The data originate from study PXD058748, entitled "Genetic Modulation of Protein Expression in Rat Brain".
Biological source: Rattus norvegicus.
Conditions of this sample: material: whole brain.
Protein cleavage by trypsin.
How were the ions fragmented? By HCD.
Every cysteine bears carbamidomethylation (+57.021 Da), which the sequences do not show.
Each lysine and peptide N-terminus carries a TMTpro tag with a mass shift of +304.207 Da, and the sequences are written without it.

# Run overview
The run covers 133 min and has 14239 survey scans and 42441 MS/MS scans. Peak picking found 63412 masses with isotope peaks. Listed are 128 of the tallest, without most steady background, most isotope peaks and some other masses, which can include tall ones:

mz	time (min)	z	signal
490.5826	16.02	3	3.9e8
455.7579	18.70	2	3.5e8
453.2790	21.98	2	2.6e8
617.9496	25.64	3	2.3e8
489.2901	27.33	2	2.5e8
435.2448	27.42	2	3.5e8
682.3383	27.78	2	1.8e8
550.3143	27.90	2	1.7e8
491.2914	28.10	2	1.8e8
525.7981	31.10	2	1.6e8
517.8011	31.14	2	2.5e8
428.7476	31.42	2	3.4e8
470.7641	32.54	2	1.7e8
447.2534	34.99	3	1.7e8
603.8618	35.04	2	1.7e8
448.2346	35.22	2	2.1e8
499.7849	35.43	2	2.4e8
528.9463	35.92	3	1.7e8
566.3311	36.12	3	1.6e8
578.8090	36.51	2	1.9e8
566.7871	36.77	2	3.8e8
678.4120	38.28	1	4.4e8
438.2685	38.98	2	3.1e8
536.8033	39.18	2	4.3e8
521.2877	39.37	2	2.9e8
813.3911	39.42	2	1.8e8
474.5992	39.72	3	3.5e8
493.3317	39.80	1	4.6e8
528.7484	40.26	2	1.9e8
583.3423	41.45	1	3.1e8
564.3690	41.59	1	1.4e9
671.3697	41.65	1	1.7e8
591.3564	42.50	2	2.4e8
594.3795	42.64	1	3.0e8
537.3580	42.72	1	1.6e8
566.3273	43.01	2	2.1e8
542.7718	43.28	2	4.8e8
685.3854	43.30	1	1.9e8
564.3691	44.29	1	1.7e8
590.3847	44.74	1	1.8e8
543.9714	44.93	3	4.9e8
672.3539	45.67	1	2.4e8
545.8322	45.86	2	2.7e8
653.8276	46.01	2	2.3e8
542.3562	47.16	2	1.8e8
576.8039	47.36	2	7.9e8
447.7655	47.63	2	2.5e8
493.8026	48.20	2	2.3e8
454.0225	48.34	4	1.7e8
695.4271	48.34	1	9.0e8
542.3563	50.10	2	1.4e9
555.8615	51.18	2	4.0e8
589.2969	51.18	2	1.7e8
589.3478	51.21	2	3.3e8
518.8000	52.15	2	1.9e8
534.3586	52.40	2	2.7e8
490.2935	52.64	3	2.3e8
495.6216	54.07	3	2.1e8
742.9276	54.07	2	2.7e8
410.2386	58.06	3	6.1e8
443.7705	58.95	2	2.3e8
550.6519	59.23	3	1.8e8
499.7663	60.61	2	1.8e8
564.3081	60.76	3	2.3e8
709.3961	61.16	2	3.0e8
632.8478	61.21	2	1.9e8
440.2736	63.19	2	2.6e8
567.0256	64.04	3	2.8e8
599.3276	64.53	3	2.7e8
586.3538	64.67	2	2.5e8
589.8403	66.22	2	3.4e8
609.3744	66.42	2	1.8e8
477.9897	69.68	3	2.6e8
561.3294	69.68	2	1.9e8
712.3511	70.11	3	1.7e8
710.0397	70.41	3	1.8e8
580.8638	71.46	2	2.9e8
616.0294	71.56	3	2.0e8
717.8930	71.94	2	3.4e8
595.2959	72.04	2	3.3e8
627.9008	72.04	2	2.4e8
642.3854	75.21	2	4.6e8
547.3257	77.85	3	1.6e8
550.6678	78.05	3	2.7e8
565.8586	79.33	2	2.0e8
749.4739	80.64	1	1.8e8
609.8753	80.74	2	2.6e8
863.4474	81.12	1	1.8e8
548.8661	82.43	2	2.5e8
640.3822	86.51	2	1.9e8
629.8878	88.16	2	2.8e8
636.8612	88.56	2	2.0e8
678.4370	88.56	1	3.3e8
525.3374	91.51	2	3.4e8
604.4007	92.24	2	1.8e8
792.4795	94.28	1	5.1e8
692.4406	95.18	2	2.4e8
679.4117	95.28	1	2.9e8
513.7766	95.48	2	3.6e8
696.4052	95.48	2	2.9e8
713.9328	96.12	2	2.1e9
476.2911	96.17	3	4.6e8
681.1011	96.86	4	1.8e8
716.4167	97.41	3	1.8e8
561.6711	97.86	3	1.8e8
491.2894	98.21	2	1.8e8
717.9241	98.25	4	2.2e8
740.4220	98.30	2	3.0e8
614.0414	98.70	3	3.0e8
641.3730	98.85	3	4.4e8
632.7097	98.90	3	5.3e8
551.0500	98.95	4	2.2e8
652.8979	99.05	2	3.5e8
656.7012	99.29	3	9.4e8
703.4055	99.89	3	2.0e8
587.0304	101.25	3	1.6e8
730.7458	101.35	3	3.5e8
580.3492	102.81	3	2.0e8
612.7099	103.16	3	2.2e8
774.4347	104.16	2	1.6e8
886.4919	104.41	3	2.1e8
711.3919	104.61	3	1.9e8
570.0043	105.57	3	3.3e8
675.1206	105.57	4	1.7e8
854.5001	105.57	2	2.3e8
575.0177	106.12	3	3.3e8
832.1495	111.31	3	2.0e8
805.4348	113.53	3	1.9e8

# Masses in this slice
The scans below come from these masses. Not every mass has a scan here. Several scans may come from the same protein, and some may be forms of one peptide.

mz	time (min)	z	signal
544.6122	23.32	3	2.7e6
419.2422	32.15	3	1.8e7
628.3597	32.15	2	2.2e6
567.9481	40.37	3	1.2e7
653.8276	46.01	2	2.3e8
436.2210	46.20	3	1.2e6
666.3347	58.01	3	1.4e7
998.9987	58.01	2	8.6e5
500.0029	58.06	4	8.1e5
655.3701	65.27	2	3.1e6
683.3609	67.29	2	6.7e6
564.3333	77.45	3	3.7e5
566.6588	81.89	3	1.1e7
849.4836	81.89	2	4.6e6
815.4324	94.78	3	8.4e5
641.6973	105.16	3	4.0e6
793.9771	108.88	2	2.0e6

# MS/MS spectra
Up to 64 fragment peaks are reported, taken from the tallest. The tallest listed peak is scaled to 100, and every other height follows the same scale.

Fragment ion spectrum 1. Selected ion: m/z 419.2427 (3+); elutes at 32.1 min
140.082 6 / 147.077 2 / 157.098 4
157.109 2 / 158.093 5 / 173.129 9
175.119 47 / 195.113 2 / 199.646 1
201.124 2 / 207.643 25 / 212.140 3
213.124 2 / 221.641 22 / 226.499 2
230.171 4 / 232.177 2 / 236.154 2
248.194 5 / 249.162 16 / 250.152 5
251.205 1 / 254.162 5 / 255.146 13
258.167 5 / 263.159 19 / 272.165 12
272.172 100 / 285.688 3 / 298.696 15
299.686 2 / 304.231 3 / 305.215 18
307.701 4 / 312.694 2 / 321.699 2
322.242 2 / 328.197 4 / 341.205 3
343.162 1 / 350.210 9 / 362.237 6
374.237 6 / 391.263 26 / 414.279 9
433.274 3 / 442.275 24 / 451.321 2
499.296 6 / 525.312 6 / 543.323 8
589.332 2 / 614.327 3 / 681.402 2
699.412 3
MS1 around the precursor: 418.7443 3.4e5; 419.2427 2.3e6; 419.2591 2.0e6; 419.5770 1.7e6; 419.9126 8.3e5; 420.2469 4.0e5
Candidates:
* HTVGVADPR, good, 95%
Protein: Serine/threonine-protein kinase SIK3 (Sik3, M0RD40)
Fragment assignments:
157.098 → internal VG
157.109 → y1-H2O
158.093 → y1-NH3
173.129 → internal TV-CO
175.119 → y1
201.124 → internal TV
221.641 → b1²⁺
254.162 → y2-H2O
255.146 → y2-NH3
263.159 → b2-H2O²⁺
272.165 → b2²⁺
272.172 → y2
305.215 → intact tag
312.694 → b3-H2O²⁺
321.699 → b3²⁺
341.205 → b4-H2O²⁺
343.162 → internal GVAD
350.210 → b4²⁺
414.279 → a1
442.275 → b1
525.312 → b2-H2O
543.323 → b2
614.327 → y6
681.402 → b4-H2O
699.412 → b4

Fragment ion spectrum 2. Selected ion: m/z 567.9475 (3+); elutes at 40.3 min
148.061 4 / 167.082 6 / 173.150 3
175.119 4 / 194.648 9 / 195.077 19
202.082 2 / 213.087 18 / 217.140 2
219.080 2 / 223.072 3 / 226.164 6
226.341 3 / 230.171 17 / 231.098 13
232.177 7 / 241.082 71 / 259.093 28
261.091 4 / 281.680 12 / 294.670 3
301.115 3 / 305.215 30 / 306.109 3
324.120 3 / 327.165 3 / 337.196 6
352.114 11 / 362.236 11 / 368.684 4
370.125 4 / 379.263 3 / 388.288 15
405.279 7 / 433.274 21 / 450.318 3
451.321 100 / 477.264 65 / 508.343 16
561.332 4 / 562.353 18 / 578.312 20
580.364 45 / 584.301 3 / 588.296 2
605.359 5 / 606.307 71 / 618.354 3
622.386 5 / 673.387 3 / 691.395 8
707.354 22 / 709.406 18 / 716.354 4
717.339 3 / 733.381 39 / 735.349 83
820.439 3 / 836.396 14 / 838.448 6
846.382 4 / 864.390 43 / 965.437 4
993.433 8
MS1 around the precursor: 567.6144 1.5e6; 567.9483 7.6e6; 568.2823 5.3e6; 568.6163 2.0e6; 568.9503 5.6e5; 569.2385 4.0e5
Candidates:
* GDEEEEEEK, firm, 99%
Protein: Calnexin (Canx, P35565)
Fragment assignments:
226.164 → y1²⁺
231.098 → internal EE-CO
241.082 → internal EE-H2O
259.093 → internal EE
281.680 → y2-H2O²⁺
305.215 → intact tag
362.236 → b1
451.321 → y1
477.264 → b2
562.353 → y2-H2O
578.312 → a3
580.364 → y2
588.296 → b3-H2O
606.307 → b3
691.395 → y3-H2O
707.354 → a4
709.406 → y3
717.339 → b4-H2O
735.349 → b4
820.439 → y4-H2O
836.396 → a5
838.448 → y4
846.382 → b5-H2O
864.390 → b5
965.437 → a6
993.433 → b6

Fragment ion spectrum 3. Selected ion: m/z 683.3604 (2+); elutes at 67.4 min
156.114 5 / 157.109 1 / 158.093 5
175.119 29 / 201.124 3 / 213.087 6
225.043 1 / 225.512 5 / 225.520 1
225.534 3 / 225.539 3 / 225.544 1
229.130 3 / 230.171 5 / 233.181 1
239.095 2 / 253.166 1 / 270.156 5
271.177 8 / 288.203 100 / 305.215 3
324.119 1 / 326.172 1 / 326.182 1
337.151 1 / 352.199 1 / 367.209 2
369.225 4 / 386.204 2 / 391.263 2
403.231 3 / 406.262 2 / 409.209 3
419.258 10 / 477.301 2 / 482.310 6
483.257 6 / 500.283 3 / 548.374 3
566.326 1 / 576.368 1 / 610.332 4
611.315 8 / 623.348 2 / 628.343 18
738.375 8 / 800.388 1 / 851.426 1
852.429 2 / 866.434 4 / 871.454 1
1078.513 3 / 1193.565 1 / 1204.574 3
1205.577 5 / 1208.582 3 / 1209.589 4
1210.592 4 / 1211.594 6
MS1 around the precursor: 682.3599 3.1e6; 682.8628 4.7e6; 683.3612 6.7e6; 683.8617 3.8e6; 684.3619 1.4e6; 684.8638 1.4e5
Candidates:
* NFGDQPDIR, firm, 99%
Protein: Splicing factor 3B subunit 3 (Sf3b3, E9PT66)
Fragment assignments:
157.109 → y1-H2O
158.093 → y1-NH3
175.119 → y1
213.087 → internal PD
271.177 → y2-NH3
288.203 → y2
305.215 → intact tag
326.172 → internal PDI
386.204 → y3-NH3
391.263 → a1
403.231 → y3
419.258 → b1
483.257 → y4-NH3
500.283 → y4
566.326 → b2
610.332 → y5-H2O
611.315 → y5-NH3
623.348 → b3
628.343 → y5
738.375 → b4
800.388 → y7
866.434 → b5
1078.513 → b7

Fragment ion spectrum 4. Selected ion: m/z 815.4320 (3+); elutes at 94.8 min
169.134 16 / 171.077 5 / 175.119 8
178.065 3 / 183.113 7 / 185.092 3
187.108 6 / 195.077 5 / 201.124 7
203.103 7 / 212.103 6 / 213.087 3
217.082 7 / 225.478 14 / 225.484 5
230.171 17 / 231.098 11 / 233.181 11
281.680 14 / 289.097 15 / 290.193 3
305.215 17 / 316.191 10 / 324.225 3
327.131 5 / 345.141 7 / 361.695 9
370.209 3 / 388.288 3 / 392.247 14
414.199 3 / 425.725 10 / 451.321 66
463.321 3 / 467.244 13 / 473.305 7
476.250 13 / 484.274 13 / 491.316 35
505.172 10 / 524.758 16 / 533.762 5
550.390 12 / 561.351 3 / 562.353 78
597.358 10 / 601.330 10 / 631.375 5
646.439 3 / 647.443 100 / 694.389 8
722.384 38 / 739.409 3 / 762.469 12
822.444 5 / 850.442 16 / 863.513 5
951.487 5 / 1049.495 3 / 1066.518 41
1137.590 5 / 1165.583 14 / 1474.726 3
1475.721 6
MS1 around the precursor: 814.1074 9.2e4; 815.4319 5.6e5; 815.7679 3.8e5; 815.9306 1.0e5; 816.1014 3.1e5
Candidates:
* SVACQTDVVTESTDPVK, firm, 99%
Protein: Cortactin-binding protein 2 (Cttnbp2, Q2IBD4)
Fragment assignments:
183.113 → internal VT-H2O
185.092 → internal DP-CO
201.124 → internal VT
203.103 → internal TE-CO
213.087 → internal DP
217.082 → internal TD
231.098 → internal TE
289.097 → internal CQ
305.215 → intact tag
324.225 → y3²⁺
327.131 → internal QTD-H2O
345.141 → internal QTD
392.247 → b1
451.321 → y1
463.321 → a2
473.305 → b2-H2O
491.316 → b2
505.172 → internal CQTD
550.390 → y2
562.353 → b3
647.443 → y3
694.389 → a4
722.384 → b4
762.469 → y4
822.444 → a5
850.442 → b5
863.513 → y5
951.487 → b6
1049.495 → b7-NH3
1066.518 → b7
1137.590 → a8
1165.583 → b8

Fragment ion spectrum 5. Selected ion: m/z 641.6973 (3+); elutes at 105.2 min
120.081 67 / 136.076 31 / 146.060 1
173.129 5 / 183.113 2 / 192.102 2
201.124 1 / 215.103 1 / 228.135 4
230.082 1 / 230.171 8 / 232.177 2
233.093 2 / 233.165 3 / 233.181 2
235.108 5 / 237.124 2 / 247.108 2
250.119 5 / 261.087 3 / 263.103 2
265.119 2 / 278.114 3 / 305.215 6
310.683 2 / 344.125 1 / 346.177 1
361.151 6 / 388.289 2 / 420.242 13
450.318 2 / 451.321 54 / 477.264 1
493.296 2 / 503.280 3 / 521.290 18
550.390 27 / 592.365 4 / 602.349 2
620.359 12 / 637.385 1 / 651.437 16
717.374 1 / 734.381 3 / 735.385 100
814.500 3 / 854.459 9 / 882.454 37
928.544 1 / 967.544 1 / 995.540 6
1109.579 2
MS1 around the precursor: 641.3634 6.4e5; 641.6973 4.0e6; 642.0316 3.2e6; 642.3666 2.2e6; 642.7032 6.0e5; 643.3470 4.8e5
Candidates:
* DTVDFLNYTVK, firm, 99%
Protein: Epidermal growth factor receptor kinase substrate 8 (Eps8, F1M3L7)
Fragment assignments:
120.081 → immonium F
136.076 → immonium Y
173.129 → internal TV-CO
183.113 → internal TV-H2O
201.124 → internal TV
215.103 → internal VD
228.135 → internal LN
235.108 → internal DF-CO
237.124 → internal YT-CO
247.108 → internal YT-H2O
250.119 → internal NY-CO
263.103 → internal DF
265.119 → internal YT
278.114 → internal NY
305.215 → intact tag
420.242 → b1
451.321 → y1
493.296 → a2
503.280 → b2-H2O
521.290 → b2
550.390 → y2
592.365 → a3
602.349 → b3-H2O
620.359 → b3
651.437 → y3
717.374 → b4-H2O
735.385 → b4
814.500 → y4
854.459 → a5
882.454 → b5
928.544 → y5
967.544 → a6
995.540 → b6
1109.579 → b7

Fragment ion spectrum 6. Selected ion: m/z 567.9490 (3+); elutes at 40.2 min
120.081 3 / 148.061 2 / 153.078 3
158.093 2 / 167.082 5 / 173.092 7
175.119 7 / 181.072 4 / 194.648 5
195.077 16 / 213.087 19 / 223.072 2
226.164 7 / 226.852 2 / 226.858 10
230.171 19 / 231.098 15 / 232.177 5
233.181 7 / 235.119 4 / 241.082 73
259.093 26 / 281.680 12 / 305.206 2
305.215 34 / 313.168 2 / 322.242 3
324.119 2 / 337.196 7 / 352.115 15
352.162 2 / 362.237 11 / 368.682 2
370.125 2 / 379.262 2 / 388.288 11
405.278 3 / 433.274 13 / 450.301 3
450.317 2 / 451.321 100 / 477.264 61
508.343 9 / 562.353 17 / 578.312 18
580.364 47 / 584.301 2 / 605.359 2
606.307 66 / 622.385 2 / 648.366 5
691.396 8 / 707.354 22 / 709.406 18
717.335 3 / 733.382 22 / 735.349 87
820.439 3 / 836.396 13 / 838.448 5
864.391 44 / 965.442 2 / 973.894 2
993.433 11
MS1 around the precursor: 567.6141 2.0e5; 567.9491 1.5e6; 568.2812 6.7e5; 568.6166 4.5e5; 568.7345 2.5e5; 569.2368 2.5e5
Same precursor as scan 2 and at about the same time. The peaks in common include scan 2's b4, b5, b6, y1, y1²⁺, y2, y3 and y4.
Candidates:
* GDEEEEEEK, firm, 99%
Protein: Calnexin (Canx, P35565)
Fragment assignments:
226.164 → y1²⁺
231.098 → internal EE-CO
241.082 → internal EE-H2O
259.093 → internal EE
281.680 → y2-H2O²⁺
305.215 → intact tag
362.237 → b1
451.321 → y1
477.264 → b2
562.353 → y2-H2O
578.312 → a3
580.364 → y2
606.307 → b3
691.396 → y3-H2O
707.354 → a4
709.406 → y3
717.335 → b4-H2O
735.349 → b4
820.439 → y4-H2O
836.396 → a5
838.448 → y4
864.391 → b5
965.442 → a6
993.433 → b6

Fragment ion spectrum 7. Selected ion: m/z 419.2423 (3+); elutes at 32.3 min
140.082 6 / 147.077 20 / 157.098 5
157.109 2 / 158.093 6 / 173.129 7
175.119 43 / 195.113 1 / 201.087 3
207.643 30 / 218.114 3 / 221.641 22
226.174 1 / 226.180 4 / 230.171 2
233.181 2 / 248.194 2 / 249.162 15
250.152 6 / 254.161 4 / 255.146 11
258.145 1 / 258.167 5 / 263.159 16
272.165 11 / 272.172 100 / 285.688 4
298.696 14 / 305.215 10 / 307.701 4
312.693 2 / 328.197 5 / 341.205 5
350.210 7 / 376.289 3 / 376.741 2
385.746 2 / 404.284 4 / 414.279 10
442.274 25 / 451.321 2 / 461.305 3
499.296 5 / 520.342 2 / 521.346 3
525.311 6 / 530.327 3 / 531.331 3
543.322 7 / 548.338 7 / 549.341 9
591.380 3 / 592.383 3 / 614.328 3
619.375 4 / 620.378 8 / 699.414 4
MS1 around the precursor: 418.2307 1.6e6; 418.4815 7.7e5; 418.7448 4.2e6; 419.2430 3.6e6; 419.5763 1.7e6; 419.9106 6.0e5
Same precursor as scan 1 and at about the same time. Shared peaks include scan 1's b1²⁺, b2, b2²⁺, b4, b4²⁺, y1, y2 and y6.
Candidates:
* HTVGVADPR, firm, 98%
Protein: Serine/threonine-protein kinase SIK3 (Sik3, M0RD40)
Fragment assignments:
157.098 → internal VG
157.109 → y1-H2O
158.093 → y1-NH3
175.119 → y1
221.641 → b1²⁺
254.161 → y2-H2O
255.146 → y2-NH3
258.145 → internal TVG
263.159 → b2-H2O²⁺
272.165 → b2²⁺
272.172 → y2
305.215 → intact tag
312.693 → b3-H2O²⁺
341.205 → b4-H2O²⁺
350.210 → b4²⁺
414.279 → a1
442.274 → b1
525.311 → b2-H2O
543.322 → b2
614.328 → y6
699.414 → b4

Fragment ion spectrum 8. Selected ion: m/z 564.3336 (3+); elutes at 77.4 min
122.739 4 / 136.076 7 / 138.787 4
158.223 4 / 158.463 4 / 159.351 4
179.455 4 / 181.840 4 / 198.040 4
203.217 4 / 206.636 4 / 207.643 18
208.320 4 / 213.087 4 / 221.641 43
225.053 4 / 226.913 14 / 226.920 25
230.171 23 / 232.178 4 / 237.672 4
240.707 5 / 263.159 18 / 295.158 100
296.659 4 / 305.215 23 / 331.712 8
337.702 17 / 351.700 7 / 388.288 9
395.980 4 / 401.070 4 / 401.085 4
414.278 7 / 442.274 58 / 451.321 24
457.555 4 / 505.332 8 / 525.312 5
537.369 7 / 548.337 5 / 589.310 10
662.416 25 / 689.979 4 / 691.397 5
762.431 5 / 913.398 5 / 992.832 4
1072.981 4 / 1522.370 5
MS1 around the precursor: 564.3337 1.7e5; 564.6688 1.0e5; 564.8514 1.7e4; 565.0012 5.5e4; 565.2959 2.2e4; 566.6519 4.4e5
Candidates:
* HM[Oxidation]LVLDPNK, good, 90%
Protein: Serine/threonine-protein kinase SIK3 (Sik3, M0RD40)
Fragment assignments:
213.087 → internal DP
221.641 → b1²⁺
295.158 → b2²⁺
305.215 → intact tag
331.712 → y3²⁺
351.700 → b3²⁺
414.278 → a1
442.274 → b1
451.321 → y1
525.312 → b2-CH4SO
548.337 → y2-NH3
589.310 → b2
662.416 → y3

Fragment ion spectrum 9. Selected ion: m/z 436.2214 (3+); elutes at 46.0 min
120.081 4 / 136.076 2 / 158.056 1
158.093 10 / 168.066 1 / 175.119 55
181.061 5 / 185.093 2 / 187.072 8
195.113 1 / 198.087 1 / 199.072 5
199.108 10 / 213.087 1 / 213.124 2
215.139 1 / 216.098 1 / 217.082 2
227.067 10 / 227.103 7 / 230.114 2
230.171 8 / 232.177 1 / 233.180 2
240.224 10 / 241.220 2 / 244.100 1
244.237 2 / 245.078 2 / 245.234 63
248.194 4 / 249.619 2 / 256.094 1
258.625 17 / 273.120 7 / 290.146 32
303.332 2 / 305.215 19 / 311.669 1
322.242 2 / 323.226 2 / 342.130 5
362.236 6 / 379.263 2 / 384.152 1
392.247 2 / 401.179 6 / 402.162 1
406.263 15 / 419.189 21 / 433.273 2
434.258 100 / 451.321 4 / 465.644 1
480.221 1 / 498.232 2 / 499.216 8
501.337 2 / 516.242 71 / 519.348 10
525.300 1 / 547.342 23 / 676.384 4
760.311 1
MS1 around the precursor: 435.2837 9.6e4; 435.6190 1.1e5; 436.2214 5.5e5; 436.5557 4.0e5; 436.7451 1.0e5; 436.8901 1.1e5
Candidates:
* EIEDPEDR, firm, 99%
Protein: Calnexin (Canx, P35565)
Fragment assignments:
158.093 → y1-NH3
175.119 → y1
185.093 → internal DP-CO
199.108 → internal PE-CO
213.087 → internal DP
217.082 → internal ED-CO
227.067 → internal ED-H2O
227.103 → internal PE
245.078 → internal ED
249.619 → y4-H2O²⁺
258.625 → y4²⁺
273.120 → y2-NH3
290.146 → y2
305.215 → intact tag
342.130 → internal EDP
401.179 → y3-H2O
402.162 → y3-NH3
406.263 → a1
419.189 → y3
434.258 → b1
498.232 → y4-H2O
499.216 → y4-NH3
516.242 → y4
519.348 → a2
547.342 → b2
676.384 → b3
760.311 → y6

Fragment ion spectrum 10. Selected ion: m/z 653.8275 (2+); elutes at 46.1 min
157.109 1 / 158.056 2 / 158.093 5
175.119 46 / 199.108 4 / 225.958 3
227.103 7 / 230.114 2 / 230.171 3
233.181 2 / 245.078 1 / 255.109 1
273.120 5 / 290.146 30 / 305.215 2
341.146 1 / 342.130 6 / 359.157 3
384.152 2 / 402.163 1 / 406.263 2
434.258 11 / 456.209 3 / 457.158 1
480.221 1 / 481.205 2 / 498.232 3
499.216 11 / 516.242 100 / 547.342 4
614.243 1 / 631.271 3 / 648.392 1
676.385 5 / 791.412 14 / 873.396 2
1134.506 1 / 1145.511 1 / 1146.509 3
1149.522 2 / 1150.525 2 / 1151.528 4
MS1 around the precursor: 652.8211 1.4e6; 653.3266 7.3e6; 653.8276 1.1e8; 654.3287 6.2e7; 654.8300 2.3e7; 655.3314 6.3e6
The same neutral mass as scan 9, in a different charge state and at about the same time. Recurring here: that scan's b1, b2, b3, y1, y2 and y4.
Candidates:
* EIEDPEDR, firm, 99%
Protein: Calnexin (Canx, P35565)
Fragment assignments:
157.109 → y1-H2O
158.093 → y1-NH3
175.119 → y1
199.108 → internal PE-CO
227.103 → internal PE
245.078 → internal ED
273.120 → y2-NH3
290.146 → y2
305.215 → intact tag
342.130 → internal EDP
402.163 → y3-NH3
406.263 → a1
434.258 → b1
457.158 → internal DPED
498.232 → y4-H2O
499.216 → y4-NH3
516.242 → y4
547.342 → b2
614.243 → y5-NH3
631.271 → y5
648.392 → a3
676.385 → b3
791.412 → b4
873.396 → y7

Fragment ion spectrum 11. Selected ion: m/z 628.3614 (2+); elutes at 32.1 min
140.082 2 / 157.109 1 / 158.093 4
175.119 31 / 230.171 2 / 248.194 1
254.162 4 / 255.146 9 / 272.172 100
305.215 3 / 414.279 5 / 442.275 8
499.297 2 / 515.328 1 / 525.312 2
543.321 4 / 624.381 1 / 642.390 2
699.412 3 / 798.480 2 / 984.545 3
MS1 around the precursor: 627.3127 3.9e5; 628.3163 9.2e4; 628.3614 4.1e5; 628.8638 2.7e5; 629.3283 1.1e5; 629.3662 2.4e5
The same neutral mass as scan 1, in a different charge state and at about the same time. Shared peaks include that scan's b1, b2, b4, y1 and y2.
Candidates:
* HTVGVADPR, firm, 99%
Protein: Serine/threonine-protein kinase SIK3 (Sik3, M0RD40)
Fragment assignments:
157.109 → y1-H2O
158.093 → y1-NH3
175.119 → y1
254.162 → y2-H2O
255.146 → y2-NH3
272.172 → y2
305.215 → intact tag
414.279 → a1
442.275 → b1
515.328 → a2
525.312 → b2-H2O
543.321 → b2
624.381 → b3-H2O
642.390 → b3
699.412 → b4
798.480 → b5
984.545 → b7

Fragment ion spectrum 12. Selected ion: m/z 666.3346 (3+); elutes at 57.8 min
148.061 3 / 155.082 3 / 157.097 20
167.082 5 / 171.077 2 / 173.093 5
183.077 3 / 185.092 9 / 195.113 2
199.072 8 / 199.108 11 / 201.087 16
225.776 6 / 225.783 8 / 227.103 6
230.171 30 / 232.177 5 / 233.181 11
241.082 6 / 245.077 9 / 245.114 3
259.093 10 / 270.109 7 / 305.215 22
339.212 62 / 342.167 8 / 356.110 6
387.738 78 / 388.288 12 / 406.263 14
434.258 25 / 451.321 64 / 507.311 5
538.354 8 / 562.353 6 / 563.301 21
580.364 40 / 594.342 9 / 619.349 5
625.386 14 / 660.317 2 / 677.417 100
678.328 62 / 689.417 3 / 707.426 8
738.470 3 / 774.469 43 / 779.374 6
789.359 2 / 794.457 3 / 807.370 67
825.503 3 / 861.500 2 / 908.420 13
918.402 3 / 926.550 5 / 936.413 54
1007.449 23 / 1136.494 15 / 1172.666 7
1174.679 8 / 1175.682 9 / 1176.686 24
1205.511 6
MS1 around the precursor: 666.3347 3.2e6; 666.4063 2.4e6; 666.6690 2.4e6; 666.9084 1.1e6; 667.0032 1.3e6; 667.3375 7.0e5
Candidates:
* EEDEEAESPPEK, firm, 99%
Protein: Nuclear ubiquitous casein and cyclin-dependent kinase substrate 1 (Nucks1, Q9EPJ0)
Fragment assignments:
157.097 → internal SP-CO
167.082 → internal SP-H2O
173.093 → internal EA-CO
183.077 → internal EA-H2O
185.092 → internal SP
195.113 → internal PP
199.108 → internal PE-CO
201.087 → internal EA
227.103 → internal PE
241.082 → internal EE-H2O
245.077 → internal ED
259.093 → internal EE
305.215 → intact tag
339.212 → y3²⁺
387.738 → y4²⁺
406.263 → a1
434.258 → b1
451.321 → y1
562.353 → y2-H2O
563.301 → b2
580.364 → y2
677.417 → y3
678.328 → b3
774.469 → y4
779.374 → a4
789.359 → b4-H2O
807.370 → b4
861.500 → y5
908.420 → a5
918.402 → b5-H2O
936.413 → b5
1007.449 → b6
1136.494 → b7
1205.511 → b8-H2O

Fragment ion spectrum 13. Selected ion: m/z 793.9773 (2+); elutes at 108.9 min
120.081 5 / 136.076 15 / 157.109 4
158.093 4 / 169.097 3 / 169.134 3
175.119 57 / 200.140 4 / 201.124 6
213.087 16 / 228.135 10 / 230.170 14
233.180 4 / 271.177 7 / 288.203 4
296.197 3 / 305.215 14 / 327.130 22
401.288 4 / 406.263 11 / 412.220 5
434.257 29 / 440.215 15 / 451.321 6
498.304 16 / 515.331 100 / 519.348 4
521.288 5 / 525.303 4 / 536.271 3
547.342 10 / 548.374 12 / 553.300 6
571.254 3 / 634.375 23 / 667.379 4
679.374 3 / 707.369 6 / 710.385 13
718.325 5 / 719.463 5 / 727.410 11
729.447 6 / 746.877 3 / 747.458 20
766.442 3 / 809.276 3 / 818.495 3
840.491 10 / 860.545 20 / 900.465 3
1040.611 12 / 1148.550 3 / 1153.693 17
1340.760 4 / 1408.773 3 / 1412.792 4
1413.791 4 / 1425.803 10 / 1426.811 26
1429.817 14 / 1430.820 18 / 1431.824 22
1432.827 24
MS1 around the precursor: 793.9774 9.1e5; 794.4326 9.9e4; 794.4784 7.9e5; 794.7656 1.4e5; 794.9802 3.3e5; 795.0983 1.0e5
Candidates:
* EISLLPDNLLR, firm, 99%
Protein: [Pyruvate dehydrogenase (acetyl-transferring)] kinase isozyme 1, mitochondrial (Pdk1, Q63065)
Fragment assignments:
157.109 → y1-H2O
158.093 → y1-NH3
175.119 → y1
200.140 → internal NL-CO
201.124 → internal IS
213.087 → internal PD
228.135 → internal NL
271.177 → y2-NH3
288.203 → y2
305.215 → intact tag
327.130 → internal PDN
401.288 → y3
406.263 → a1
434.257 → b1
440.215 → internal LPDN
498.304 → y4-NH3
515.331 → y4
519.348 → a2
547.342 → b2
553.300 → internal PDNLL
634.375 → b3
710.385 → y6-NH3
719.463 → a4
727.410 → y6
729.447 → b4-H2O
747.458 → b4
840.491 → y7
860.545 → b5
1040.611 → y9
1153.693 → y10

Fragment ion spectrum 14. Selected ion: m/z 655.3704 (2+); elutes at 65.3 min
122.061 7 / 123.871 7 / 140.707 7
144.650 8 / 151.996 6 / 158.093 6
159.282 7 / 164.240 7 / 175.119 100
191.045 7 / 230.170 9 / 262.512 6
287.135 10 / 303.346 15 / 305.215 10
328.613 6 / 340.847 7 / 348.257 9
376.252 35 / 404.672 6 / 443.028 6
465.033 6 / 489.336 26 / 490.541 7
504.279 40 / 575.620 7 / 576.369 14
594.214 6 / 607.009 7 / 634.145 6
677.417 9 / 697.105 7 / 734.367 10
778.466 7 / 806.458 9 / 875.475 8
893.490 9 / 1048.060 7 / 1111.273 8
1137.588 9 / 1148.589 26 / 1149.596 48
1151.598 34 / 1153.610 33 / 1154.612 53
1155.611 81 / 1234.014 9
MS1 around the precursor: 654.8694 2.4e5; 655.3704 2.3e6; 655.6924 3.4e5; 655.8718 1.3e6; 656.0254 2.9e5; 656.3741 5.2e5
Candidates:
* ALSTESIER, firm, 99%
Protein: [Pyruvate dehydrogenase (acetyl-transferring)] kinase isozyme 1, mitochondrial (Pdk1, Q63065)
Fragment assignments:
158.093 → y1-NH3
175.119 → y1
287.135 → y2-NH3
305.215 → intact tag
348.257 → a1
376.252 → b1
489.336 → b2
504.279 → y4
576.369 → b3
677.417 → b4
734.367 → y6
778.466 → a5
806.458 → b5
875.475 → b6-H2O
893.490 → b6

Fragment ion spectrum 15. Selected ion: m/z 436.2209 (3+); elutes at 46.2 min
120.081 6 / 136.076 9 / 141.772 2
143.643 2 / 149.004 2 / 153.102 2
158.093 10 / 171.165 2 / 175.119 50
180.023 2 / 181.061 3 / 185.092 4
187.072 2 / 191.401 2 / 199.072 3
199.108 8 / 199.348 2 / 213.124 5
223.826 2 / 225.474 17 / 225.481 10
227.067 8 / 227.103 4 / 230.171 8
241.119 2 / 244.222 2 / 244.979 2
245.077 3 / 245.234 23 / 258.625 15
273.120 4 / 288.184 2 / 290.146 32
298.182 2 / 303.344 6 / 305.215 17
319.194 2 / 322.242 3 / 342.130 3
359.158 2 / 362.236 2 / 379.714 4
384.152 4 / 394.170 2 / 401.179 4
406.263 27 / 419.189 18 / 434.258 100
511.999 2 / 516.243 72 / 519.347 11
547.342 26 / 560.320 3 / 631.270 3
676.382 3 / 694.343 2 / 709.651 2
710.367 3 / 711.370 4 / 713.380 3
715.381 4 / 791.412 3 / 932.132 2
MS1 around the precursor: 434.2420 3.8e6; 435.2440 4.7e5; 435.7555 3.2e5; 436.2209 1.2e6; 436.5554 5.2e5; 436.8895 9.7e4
Same neutral mass as scan 10, at another charge and at about the same time. Recurring here: scan 10's b1, b2, b3, b4, y1, y2, y4 and y5.
Candidates:
* EIEDPEDR, firm, 99%
Protein: Calnexin (Canx, P35565)
Fragment assignments:
158.093 → y1-NH3
175.119 → y1
199.108 → internal PE-CO
227.067 → internal ED-H2O
227.103 → internal PE
245.077 → internal ED
258.625 → y4²⁺
273.120 → y2-NH3
290.146 → y2
305.215 → intact tag
342.130 → internal EDP
401.179 → y3-H2O
406.263 → a1
419.189 → y3
434.258 → b1
516.243 → y4
519.347 → a2
547.342 → b2
631.270 → y5
676.382 → b3
791.412 → b4

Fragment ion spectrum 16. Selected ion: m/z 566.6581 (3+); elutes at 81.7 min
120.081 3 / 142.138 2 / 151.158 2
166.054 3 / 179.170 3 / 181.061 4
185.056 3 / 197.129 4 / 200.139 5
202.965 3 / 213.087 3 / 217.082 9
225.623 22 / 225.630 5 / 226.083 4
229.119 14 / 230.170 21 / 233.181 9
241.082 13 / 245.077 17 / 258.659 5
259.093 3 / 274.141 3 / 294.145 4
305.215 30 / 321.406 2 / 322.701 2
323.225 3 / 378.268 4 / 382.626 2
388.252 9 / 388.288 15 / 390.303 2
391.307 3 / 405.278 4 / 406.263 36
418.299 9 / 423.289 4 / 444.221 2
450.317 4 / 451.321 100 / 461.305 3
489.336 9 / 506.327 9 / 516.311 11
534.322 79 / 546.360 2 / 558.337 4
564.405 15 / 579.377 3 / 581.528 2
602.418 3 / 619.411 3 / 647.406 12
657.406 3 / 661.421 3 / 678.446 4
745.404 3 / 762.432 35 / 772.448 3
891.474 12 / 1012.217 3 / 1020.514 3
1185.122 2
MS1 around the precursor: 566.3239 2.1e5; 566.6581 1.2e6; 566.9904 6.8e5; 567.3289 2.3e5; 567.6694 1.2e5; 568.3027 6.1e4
Candidates:
* TQLDEENLK, firm, 99%
Protein: Serine/threonine-protein kinase SIK3 (Sik3, M0RD40)
Fragment assignments:
217.082 → internal DE-CO
229.119 → internal LD
241.082 → internal EE-H2O
245.077 → internal DE
259.093 → internal EE
305.215 → intact tag
378.268 → a1
406.263 → b1
451.321 → y1
506.327 → a2
516.311 → b2-H2O
534.322 → b2
564.405 → y2
619.411 → a3
647.406 → b3
661.421 → y3-NH3
678.446 → y3
745.404 → b4-NH3
762.432 → b4
891.474 → b5
1020.514 → b6

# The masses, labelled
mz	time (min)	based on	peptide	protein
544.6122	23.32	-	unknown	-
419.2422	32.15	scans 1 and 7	HTVGVADPR	Sik3
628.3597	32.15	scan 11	HTVGVADPR	Sik3
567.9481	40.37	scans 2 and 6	GDEEEEEEK	Canx
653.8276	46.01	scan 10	EIEDPEDR	Canx
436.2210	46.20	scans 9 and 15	EIEDPEDR	Canx
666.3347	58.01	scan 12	EEDEEAESPPEK	Nucks1
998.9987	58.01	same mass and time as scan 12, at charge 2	EEDEEAESPPEK	Nucks1
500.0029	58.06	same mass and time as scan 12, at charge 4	EEDEEAESPPEK	Nucks1
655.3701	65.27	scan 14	ALSTESIER	Pdk1
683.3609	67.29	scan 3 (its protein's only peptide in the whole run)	NFGDQPDIR	Sf3b3 (rests on one peptide)
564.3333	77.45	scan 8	HM[Oxidation]LVLDPNK	Sik3
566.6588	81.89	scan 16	TQLDEENLK	Sik3
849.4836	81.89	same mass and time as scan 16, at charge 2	TQLDEENLK	Sik3
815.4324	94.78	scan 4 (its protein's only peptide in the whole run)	SVACQTDVVTESTDPVK	Cttnbp2 (rests on one peptide)
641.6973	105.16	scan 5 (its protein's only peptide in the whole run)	DTVDFLNYTVK	Eps8 (rests on one peptide)
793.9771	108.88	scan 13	EISLLPDNLLR	Pdk1

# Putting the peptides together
- Scans 1, 7, 8, 11 and 16: 3 peptides of Serine/threonine-protein kinase SIK3 (Sik3, M0RD40). These scans cover residues 100-108, 296-304 and 468-476 of its 1369 residues.
- Scans 2, 6, 9, 10 and 15: 2 peptides of Calnexin (Canx, P35565). These scans cover residues 276-283 and 538-546 of its 591 residues.
- Scans 13 and 14: 2 peptides of [Pyruvate dehydrogenase (acetyl-transferring)] kinase isozyme 1, mitochondrial (Pdk1, Q63065). These scans cover residues 93-103 and 389-397 of its 434 residues.